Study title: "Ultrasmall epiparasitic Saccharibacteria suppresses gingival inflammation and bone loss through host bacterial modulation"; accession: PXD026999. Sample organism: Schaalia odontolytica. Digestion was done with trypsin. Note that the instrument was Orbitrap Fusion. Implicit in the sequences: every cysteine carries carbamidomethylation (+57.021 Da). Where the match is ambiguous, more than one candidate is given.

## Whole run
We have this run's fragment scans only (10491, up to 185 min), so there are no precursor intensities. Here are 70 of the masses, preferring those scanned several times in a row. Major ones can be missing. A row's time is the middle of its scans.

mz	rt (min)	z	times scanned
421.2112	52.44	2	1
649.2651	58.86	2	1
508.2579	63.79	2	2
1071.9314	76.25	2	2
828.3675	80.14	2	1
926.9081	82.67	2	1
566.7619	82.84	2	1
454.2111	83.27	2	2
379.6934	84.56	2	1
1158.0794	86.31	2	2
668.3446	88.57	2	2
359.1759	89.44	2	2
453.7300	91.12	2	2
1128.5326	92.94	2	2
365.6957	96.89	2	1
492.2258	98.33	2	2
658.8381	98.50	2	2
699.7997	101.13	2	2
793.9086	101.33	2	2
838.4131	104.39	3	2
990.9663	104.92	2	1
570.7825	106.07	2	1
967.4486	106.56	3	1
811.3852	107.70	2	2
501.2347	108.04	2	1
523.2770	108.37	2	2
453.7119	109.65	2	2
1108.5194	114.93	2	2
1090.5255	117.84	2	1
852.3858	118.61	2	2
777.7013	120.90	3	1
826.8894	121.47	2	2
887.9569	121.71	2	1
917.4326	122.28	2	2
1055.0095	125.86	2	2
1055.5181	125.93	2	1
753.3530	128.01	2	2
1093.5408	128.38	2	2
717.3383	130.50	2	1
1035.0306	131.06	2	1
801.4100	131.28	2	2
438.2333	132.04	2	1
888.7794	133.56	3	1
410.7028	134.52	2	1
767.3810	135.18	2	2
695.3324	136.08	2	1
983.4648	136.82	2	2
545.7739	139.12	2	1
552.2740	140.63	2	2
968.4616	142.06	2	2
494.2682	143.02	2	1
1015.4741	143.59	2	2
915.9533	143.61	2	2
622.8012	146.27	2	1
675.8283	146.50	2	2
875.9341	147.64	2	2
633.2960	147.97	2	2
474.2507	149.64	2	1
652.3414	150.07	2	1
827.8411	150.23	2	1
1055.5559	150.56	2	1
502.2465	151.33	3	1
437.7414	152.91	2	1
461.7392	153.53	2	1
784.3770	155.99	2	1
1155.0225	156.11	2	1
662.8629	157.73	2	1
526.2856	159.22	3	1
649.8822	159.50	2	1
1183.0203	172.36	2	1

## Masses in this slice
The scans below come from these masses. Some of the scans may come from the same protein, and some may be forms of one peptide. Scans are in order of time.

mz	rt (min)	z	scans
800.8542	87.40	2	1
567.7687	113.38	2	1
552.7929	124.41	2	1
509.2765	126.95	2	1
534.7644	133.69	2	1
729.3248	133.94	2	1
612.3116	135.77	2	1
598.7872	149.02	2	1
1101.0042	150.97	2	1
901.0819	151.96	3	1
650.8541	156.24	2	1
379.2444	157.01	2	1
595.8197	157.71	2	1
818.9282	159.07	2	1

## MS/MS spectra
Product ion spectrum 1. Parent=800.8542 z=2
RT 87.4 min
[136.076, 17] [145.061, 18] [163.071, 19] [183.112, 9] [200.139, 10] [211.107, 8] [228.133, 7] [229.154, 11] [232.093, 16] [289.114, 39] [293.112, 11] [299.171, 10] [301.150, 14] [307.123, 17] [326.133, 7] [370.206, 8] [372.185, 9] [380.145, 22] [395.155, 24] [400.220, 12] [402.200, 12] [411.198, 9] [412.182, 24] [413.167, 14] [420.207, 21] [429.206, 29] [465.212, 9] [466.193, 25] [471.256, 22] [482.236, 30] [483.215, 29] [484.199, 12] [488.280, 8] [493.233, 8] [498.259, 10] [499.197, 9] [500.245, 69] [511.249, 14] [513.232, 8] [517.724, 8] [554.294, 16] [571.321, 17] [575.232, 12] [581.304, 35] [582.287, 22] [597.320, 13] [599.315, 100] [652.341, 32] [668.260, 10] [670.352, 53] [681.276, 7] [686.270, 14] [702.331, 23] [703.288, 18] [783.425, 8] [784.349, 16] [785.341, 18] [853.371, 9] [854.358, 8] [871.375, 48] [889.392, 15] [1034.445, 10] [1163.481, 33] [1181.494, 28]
Peak annotations: 163.071 is y2 +GS, 307.123 is y4 +GS, 420.207 is y5 +I, 228.133 is b2 +QV, 703.288 is b7, 889.392 is b9 +VS, 1181.494 is b11 +YE, 145.061 is y2-H2O, 232.093 is y3-H2O, 289.114 is y4-H2O, 402.200 is y5-H2O, 211.107 is b2-NH3, 326.133 is b3-NH3, 412.182 is b4-H2O, 413.167 is b4-NH3, 483.215 is b5-H2O, 484.199 is b5-NH3, 686.270 is b7-NH3, 784.349 is b8-H2O, 785.341 is b8-NH3, 871.375 is b9-H2O, 1034.445 is b10-H2O, 1163.481 is b11-H2O, 200.139 is a2, 380.145 is int. SYE, 136.076 is imm Y
Peptide: QVDSASDVSYEIGSGS
Estimated confidence: 0.90

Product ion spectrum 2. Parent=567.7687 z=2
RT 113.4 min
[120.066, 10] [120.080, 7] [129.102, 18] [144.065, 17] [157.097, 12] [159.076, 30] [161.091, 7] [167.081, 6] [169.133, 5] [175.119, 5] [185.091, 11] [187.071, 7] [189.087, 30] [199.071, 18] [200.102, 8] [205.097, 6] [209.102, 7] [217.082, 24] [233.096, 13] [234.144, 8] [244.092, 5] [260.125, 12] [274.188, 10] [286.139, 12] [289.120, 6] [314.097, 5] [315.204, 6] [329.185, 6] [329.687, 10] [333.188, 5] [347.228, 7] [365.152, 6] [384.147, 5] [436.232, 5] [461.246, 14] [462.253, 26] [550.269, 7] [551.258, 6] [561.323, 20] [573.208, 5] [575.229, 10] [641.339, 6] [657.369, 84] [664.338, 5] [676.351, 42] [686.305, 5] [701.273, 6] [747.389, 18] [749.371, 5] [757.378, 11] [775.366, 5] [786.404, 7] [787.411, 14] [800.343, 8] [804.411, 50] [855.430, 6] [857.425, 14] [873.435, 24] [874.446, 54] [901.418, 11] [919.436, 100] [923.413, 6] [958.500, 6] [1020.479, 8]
Peak annotations: 234.144 is y2 +SK, 347.228 is y3 +L, 462.253 is y4 +D, 561.323 is y5 +V, 676.351 is y6 +D, 747.389 is y7 +A, 804.411 is y8 +G, 217.082 is b2 +DT, 129.102 is y1-H2O, 786.404 is y8-H2O, 901.418 is y9-NH3, 199.071 is b2-H2O, 314.097 is b3-NH3, 189.087 is a2, 244.092 is int. GAD, 286.139 is int. ADV
Peptide: DTNGADVDLSK
Estimated confidence: 0.99

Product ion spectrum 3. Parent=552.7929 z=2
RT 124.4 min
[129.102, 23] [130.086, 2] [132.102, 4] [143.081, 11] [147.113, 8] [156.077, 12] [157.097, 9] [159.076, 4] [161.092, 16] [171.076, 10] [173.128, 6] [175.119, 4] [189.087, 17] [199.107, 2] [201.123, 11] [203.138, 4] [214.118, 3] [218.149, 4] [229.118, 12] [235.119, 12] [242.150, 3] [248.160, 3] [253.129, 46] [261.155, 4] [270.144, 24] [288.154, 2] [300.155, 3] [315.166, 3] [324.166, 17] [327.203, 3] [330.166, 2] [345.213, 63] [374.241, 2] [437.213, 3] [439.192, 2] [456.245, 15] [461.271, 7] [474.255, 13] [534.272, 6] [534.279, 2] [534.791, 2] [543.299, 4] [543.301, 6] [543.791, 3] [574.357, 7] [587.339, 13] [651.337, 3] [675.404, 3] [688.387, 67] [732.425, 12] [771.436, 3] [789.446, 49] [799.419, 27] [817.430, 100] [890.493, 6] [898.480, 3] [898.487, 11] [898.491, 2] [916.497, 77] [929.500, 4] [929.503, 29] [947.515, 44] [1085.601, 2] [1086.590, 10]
Peak annotations: 147.113 is y1 +K, 248.160 is y2 +T, 345.213 is y3 +P, 474.255 is y4 +E, 587.339 is y5 +L, 688.387 is y6 +T, 817.430 is y7 +E, 916.497 is y8 +V, 189.087 is b2 +ST, 288.154 is b3 +V, 129.102 is y1-H2O, 130.086 is y1-NH3, 327.203 is y3-H2O, 456.245 is y4-H2O, 799.419 is y7-H2O, 898.487 is y8-H2O, 171.076 is b2-H2O, 270.144 is b3-H2O, 161.092 is a2, 543.791 is parent-H2O²⁺, 173.128 is int. TV-CO, 199.107 is int. PT, 201.123 is int. TV, 229.118 is int. VE, 330.166 is int. TVE
Peptide: STVETLEPTK
Estimated confidence: 0.99

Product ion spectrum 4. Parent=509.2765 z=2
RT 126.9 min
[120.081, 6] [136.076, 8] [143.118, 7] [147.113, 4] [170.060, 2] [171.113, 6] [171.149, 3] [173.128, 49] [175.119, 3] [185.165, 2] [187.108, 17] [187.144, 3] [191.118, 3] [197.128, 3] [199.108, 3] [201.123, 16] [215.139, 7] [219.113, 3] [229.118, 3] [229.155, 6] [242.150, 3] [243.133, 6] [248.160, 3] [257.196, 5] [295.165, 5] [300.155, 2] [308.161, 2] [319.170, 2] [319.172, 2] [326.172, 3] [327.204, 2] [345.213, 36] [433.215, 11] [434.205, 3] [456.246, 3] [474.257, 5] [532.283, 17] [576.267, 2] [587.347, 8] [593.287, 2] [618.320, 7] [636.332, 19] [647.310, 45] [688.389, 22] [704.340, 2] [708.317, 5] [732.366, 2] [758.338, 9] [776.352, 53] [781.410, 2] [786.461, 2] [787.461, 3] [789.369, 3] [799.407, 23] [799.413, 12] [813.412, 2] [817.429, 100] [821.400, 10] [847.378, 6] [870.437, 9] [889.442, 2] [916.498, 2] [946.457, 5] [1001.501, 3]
Against scan 3, the neutral mass is about 87.03 Da lighter. The peaks in common include scan 3's y1, y2, y3, y4, y6, y7 and y8. Shifted by that mass: that scan's b3 to 201.123 (b2 here).
Peak annotations: 147.113 is y1 +K, 248.160 is y2 +T, 345.213 is y3 +P, 474.257 is y4 +E, 688.389 is y6 +TL, 817.429 is y7 +E, 916.498 is y8 +V, 201.123 is b2 +TV, 327.204 is y3-H2O, 456.246 is y4-H2O, 229.118 is y4-NH3²⁺, 799.413 is y7-H2O, 173.128 is a2, 171.113 is int. PT-CO, 187.144 is int. TL-CO, 197.128 is int. TL-H2O, 199.108 is int. PT, 215.139 is int. TL, 243.133 is int. LE
Peptide: TVETLEPTK
Estimated confidence: 0.99

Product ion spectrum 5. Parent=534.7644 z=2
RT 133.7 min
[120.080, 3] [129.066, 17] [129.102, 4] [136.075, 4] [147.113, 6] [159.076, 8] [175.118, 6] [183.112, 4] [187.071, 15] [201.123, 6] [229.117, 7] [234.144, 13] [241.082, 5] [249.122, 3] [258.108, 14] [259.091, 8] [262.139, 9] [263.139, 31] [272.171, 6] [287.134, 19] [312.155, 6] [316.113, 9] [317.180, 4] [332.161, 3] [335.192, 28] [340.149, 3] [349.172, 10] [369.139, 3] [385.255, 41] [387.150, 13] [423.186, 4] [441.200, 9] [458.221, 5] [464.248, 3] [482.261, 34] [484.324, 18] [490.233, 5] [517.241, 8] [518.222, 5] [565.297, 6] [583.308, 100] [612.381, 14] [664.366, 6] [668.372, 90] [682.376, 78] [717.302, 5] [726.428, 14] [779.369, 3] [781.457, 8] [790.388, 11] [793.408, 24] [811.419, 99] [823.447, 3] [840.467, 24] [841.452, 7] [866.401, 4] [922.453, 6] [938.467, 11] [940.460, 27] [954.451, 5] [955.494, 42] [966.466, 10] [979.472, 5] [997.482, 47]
Peak annotations: 147.113 is y1 +K, 234.144 is y2 +S, 335.192 is y3 +T, 482.261 is y4 +F, 583.308 is y5 +T, 682.376 is y6 +V, 811.419 is y7 +E, 940.460 is y8 +E, 997.482 is y9 +G, 129.066 is b2 +AG, 258.108 is b3 +E, 387.150 is b4 +E, 129.102 is y1-H2O, 317.180 is y3-H2O, 464.248 is y4-H2O, 565.297 is y5-H2O, 664.366 is y6-H2O, 793.408 is y7-H2O, 922.453 is y8-H2O, 979.472 is y9-H2O, 369.139 is b4-H2O, 159.076 is int. GE-CO, 183.112 is int. VT-H2O, 187.071 is int. GE, 201.123 is int. VT, 229.117 is int. EV, 241.082 is int. EE-H2O, 249.122 is int. TF, 259.091 is int. EE, 316.113 is int. GEE, 120.080 is imm F
Peptide: AGEEVTFTSK
Estimated confidence: 0.99

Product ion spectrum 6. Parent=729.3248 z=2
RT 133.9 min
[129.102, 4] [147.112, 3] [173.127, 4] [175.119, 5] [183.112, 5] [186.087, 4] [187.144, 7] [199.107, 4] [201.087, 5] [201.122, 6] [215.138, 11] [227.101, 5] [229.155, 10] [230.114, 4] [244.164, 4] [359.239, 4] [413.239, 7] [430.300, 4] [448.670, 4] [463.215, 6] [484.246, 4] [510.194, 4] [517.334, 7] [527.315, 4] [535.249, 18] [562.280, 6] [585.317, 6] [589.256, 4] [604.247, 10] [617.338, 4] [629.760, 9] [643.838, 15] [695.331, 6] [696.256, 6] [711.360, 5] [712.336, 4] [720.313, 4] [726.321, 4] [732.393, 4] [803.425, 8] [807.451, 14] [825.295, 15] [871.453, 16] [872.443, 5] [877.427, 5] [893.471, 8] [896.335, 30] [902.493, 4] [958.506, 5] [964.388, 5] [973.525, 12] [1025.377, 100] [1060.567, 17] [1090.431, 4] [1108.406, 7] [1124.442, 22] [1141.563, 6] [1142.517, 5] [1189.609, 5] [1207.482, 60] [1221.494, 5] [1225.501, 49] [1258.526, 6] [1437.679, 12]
Peak annotations: 510.194 is b5, 696.256 is b7 +GE, 825.295 is b8 +E, 896.335 is b9 +A, 448.670 is b9²⁺, 1025.377 is b10 +E, 1124.442 is b11 +V, 1225.501 is b12 +T, 215.138 is y2-H2O, 1207.482 is b12-H2O, 604.247 is b12-H2O²⁺, 720.313 is parent-H2O²⁺, 173.127 is int. VT-CO, 183.112 is int. VT-H2O, 201.087 is int. EA, 201.122 is int. VT
Peptide: GGEHEGEEAEVTIT
Estimated confidence: 0.75
Alternatives: GGEHEGEEAEVTLT, probability 0.25
I/L variants: identical fragment masses.

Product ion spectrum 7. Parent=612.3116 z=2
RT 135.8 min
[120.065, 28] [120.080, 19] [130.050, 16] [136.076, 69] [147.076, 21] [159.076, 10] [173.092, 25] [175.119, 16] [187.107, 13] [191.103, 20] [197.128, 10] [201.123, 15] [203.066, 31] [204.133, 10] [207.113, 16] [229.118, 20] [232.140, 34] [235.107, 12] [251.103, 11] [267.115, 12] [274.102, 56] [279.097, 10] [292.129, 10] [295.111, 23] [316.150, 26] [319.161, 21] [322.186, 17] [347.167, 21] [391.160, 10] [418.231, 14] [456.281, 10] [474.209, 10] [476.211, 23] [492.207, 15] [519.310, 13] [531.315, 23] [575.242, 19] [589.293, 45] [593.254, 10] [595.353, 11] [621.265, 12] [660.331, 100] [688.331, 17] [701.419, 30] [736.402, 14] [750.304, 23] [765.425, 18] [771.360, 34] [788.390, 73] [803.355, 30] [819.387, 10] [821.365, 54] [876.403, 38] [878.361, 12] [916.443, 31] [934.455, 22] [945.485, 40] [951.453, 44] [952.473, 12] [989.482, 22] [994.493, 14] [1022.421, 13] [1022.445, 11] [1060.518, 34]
Peak annotations: 120.065 is y1 +T, 191.103 is y2 +A, 159.076 is b2 +TG, 274.102 is b3 +D, 492.207 is b5 +FA, 593.254 is b6 +T, 821.365 is b8 +ID, 934.455 is b9 +L, 173.092 is y2-H2O, 575.242 is b6-H2O, 688.331 is b7-H2O, 803.355 is b8-H2O, 916.443 is b9-H2O, 391.160 is int. GDFA, 120.080 is imm F
Peptide: TGDFATIDLVAT
Estimated confidence: 0.99

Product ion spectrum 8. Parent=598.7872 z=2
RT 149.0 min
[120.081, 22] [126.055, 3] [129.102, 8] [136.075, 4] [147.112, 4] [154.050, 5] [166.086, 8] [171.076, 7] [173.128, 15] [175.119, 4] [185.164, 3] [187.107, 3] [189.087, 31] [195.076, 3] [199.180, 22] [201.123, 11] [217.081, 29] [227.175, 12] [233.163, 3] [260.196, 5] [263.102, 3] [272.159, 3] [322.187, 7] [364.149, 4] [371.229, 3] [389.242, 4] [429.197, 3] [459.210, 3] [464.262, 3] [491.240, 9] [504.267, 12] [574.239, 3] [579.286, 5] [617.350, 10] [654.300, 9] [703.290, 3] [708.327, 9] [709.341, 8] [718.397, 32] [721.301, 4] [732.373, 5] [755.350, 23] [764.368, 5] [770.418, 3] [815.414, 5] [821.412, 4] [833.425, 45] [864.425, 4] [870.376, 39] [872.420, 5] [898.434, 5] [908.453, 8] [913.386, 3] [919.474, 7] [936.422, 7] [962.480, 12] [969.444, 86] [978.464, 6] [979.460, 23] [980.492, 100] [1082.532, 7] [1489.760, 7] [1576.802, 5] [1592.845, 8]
Peak annotations: 147.112 is y1 +K, 260.196 is y2 +L, 389.242 is y3 +E, 504.267 is y4 +D, 617.350 is y5 +I, 718.397 is y6 +T, 833.425 is y7 +D, 980.492 is y8 +F, 217.081 is b2 +SE, 364.149 is b3 +F, 129.102 is y1-H2O, 371.229 is y3-H2O, 815.414 is y7-H2O, 962.480 is y8-H2O, 189.087 is a2, 263.102 is int. FD, 459.210 is int. TIDE, 120.081 is imm F
Peptide: SEFDTIDELK
Estimated confidence: 0.99

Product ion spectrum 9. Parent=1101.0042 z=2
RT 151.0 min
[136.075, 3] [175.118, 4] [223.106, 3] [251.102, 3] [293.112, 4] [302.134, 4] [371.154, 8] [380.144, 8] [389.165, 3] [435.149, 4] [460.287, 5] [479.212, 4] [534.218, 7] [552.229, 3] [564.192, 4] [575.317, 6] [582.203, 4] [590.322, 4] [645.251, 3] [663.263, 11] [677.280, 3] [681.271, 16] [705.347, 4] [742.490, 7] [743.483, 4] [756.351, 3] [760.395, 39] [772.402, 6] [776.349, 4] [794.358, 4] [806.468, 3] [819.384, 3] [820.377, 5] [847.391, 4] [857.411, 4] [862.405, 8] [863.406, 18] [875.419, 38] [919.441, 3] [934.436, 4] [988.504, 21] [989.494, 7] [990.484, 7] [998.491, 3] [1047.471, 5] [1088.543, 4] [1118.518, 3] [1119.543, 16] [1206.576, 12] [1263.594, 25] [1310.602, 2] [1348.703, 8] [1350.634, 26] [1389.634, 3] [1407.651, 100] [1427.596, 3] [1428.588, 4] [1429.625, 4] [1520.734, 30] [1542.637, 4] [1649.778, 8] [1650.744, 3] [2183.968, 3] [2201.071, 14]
Peak annotations: 175.118 is y1 +R, 460.287 is y4 +TAL, 575.317 is y5 +D, 760.395 is y7 +GQ, 875.419 is y8 +D, 988.504 is y9 +L, 1119.543 is y10 +M, 1206.576 is y11 +S, 1263.594 is y12 +G, 1350.634 is y13 +S, 1407.651 is y14 +G, 1520.734 is y15 +I, 1649.778 is y16 +E, 302.134 is b3 +SDV, 389.165 is b4 +S, 552.229 is b5 +Y, 681.271 is b6 +E, 794.358 is b7 +I, 857.411 is y8-H2O, 1389.634 is y14-H2O, 371.154 is b4-H2O, 534.218 is b5-H2O, 663.263 is b6-H2O, 776.349 is b7-H2O, 223.106 is int. SY-CO, 251.102 is int. SY, 293.112 is int. YE, 380.144 is int. SYE, 479.212 is int. VSYE, 136.075 is imm Y
Peptide: SDVSYEIGSGSMLDGQDTALR
Estimated confidence: 0.99

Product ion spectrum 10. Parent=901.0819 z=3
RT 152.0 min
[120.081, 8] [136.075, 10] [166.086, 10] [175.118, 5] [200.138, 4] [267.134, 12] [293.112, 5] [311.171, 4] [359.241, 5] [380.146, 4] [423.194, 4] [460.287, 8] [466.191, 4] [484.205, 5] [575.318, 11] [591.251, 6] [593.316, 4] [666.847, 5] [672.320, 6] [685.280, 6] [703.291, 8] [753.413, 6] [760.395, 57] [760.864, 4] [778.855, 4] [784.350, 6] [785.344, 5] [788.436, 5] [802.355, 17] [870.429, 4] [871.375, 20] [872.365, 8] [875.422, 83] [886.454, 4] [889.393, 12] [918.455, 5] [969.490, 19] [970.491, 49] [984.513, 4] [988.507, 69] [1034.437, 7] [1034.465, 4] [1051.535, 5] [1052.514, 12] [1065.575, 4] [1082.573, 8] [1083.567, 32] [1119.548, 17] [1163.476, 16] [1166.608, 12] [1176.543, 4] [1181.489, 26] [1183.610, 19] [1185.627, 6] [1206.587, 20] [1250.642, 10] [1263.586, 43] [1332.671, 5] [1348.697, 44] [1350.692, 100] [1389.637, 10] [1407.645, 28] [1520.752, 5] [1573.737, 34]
Relative to scan 9, this peptide measures about 500.23 Da heavier. Shared peaks include scan 9's y7, y8, y9, y10, y11, y12, y14 and y15. Moved by the same mass: that scan's b3 to 802.355 (b8 here), b4 to 889.393 (b9 here), b6 to 1181.489 (b11 here).
Peak annotations: 175.118 is y1 +R, 359.241 is y3 +AL, 460.287 is y4 +T, 575.318 is y5 +D, 760.395 is y7 +GQ, 875.422 is y8 +D, 988.507 is y9 +L, 1119.548 is y10 +M, 1206.587 is y11 +S, 1263.586 is y12 +G, 1407.645 is y14 +GS, 1520.752 is y15 +I, 760.864 is y15²⁺, 703.291 is b7, 802.355 is b8 +V, 889.393 is b9 +S, 1181.489 is b11 +YE, 970.491 is y9-H2O, 1389.637 is y14-H2O, 484.205 is b5-NH3, 685.280 is b7-H2O, 784.350 is b8-H2O, 785.344 is b8-NH3, 871.375 is b9-H2O, 872.365 is b9-NH3, 1034.437 is b10-H2O, 1163.476 is b11-H2O, 200.138 is a2, 293.112 is int. YE, 380.146 is int. SYE, 136.075 is imm Y
Peptide: QVDSASDVSYEIGSGSMLDGQDTALR
Estimated confidence: 0.99

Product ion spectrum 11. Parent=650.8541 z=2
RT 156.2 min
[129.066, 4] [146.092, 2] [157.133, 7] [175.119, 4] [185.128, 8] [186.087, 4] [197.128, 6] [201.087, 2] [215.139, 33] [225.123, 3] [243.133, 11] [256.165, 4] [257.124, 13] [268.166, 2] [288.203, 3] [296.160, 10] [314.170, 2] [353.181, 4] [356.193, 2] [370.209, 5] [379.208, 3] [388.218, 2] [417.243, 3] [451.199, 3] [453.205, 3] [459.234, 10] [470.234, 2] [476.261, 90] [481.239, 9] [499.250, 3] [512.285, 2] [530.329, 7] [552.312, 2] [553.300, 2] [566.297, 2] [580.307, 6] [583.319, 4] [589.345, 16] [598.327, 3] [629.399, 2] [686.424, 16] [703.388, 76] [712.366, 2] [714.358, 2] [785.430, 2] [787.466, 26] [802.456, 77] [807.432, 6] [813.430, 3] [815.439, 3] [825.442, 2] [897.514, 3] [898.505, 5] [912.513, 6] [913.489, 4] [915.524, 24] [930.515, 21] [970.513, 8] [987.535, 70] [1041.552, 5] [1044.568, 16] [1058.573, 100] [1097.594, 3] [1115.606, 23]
Peak annotations: 175.119 is y1 +R, 379.208 is y3 +GF, 476.261 is y4 +P, 589.345 is y5 +I, 703.388 is y6 +N, 802.456 is y7 +V, 930.515 is y8 +Q, 987.535 is y9 +G, 1058.573 is y10 +A, 243.133 is b2 +EI, 314.170 is b3 +A, 499.250 is b5 +GQ, 712.366 is b7 +VN, 825.442 is b8 +I, 459.234 is y4-NH3, 785.430 is y7-NH3, 913.489 is y8-NH3, 970.513 is y9-NH3, 1041.552 is y10-NH3, 225.123 is b2-H2O, 296.160 is b3-H2O, 353.181 is b4-H2O, 481.239 is b5-H2O, 580.307 is b6-H2O, 807.432 is b8-H2O, 215.139 is a2, 129.066 is int. AG, 157.133 is int. IA-CO, 185.128 is int. IA, 186.087 is int. GQ, 257.124 is int. AGQ, 268.166 is int. IPG, 356.193 is int. AGQV, 370.209 is int. IAGQ
Peptide: EIAGQVNIPGFR
Estimated confidence: 0.99

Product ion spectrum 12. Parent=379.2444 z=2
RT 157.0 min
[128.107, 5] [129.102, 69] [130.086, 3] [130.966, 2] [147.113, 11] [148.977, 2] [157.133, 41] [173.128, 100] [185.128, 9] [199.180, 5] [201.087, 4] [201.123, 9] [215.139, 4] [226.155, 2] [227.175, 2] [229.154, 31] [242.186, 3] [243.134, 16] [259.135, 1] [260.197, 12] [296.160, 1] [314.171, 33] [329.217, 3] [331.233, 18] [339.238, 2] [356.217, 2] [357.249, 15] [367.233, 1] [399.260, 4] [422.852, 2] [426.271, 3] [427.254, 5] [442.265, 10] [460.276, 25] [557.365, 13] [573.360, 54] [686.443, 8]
Peak annotations: 147.113 is y1 +K, 260.197 is y2 +L, 331.233 is y3 +A, 460.276 is y4 +E, 573.360 is y5 +I, 686.443 is y6 +L, 185.128 is b2 +AL, 427.254 is b4 +IE, 129.102 is y1-H2O, 130.086 is y1-NH3, 242.186 is y2-H2O, 442.265 is y4-H2O, 157.133 is a2, 399.260 is a4, 296.160 is int. IEA-H2O, 314.171 is int. IEA, 356.217 is int. LIE
Peptide: ALIEALK
Estimated confidence: 0.95

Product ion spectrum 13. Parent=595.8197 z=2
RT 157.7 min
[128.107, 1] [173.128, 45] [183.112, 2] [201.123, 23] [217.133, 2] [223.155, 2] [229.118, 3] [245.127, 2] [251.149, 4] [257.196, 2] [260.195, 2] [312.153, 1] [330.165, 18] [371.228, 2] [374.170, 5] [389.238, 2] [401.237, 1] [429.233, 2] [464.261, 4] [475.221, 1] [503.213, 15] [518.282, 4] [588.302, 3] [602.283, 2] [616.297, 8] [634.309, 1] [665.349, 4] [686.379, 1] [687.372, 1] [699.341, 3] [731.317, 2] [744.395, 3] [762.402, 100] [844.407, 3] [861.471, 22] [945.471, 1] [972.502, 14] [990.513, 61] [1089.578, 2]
Peak annotations: 260.195 is y2 +LK, 389.238 is y3 +E, 518.282 is y4 +E, 665.349 is y5 +F, 762.402 is y6 +P, 861.471 is y7 +V, 990.513 is y8 +E, 1089.578 is y9 +V, 201.123 is b2 +TV, 330.165 is b3 +E, 429.233 is b4 +V, 371.228 is y3-H2O, 744.395 is y6-H2O, 972.502 is y8-H2O, 183.112 is b2-H2O, 312.153 is b3-H2O, 173.128 is a2, 401.237 is a4, 217.133 is int. PF-CO, 229.118 is int. VE, 245.127 is int. PF, 374.170 is int. PFE, 503.213 is int. PFEE, 616.297 is int. PFEEL
Peptide: TVEVPFEELK
Estimated confidence: 0.99

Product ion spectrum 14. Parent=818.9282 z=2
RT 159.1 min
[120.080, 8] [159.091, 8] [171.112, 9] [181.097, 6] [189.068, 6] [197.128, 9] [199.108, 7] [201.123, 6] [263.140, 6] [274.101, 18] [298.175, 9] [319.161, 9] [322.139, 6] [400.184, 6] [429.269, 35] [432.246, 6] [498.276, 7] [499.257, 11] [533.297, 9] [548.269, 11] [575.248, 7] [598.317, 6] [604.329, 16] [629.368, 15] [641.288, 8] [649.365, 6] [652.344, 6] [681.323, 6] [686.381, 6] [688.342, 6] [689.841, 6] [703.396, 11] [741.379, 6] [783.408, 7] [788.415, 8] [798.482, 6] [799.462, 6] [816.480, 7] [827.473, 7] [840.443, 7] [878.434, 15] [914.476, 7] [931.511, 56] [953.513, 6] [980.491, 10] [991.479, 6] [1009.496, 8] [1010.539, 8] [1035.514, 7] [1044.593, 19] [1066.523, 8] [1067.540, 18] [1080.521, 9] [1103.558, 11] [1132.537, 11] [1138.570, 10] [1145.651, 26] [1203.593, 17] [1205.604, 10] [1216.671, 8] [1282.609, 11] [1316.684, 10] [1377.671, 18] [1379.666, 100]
Relative to scan 7, the neutral mass is about 413.23 Da heavier. Recurring here: that scan's b3. Shifted by that mass: scan 7's y1 to 533.297 (y5 here), y2 to 604.329 (y6 here).
Peak annotations: 319.161 is y3 +DGK, 432.246 is y4 +I, 533.297 is y5 +T, 604.329 is y6 +A, 703.396 is y7 +V, 816.480 is y8 +L, 931.511 is y9 +D, 1044.593 is y10 +I, 1145.651 is y11 +T, 1216.671 is y12 +A, 274.101 is b3 +TGD, 1205.604 is b12, 686.381 is y7-NH3, 798.482 is y8-H2O, 799.462 is y8-NH3, 914.476 is y9-NH3, 575.248 is b6-H2O, 120.080 is imm F
Peptide: TGDFATIDLVATIDGK
Estimated confidence: 0.99

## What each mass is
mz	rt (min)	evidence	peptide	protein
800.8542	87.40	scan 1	QVDSASDVSYEIGSGS	tig
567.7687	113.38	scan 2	DTNGADVDLSK	tig
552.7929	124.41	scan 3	STVETLEPTK	tig
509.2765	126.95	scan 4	TVETLEPTK	tig
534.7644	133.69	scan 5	AGEEVTFTSK	tig
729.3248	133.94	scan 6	GGEHEGEEAEVTIT (I or L uncertain)	tig
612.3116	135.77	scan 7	TGDFATIDLVAT	tig
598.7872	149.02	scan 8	SEFDTIDELK	tig
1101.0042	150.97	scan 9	SDVSYEIGSGSMLDGQDTALR	tig
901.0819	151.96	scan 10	QVDSASDVSYEIGSGSMLDGQDTALR	tig
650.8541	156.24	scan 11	EIAGQVNIPGFR	tig
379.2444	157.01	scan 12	ALIEALK	tig
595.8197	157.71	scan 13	TVEVPFEELK	tig
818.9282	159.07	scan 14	TGDFATIDLVATIDGK	tig

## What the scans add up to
- Scans 1, 2, 3, 4, 5, 6, 7, 8, 9, 10, 11, 12, 13 and 14: 14 peptides of Trigger factor (tig, A0A0V8RSI8). These scans cover residues 3-12, 16-25, 34-45, 167-208, 212-221, 224-237, 258-267, 394-400 and 406-416 of its 439 residues.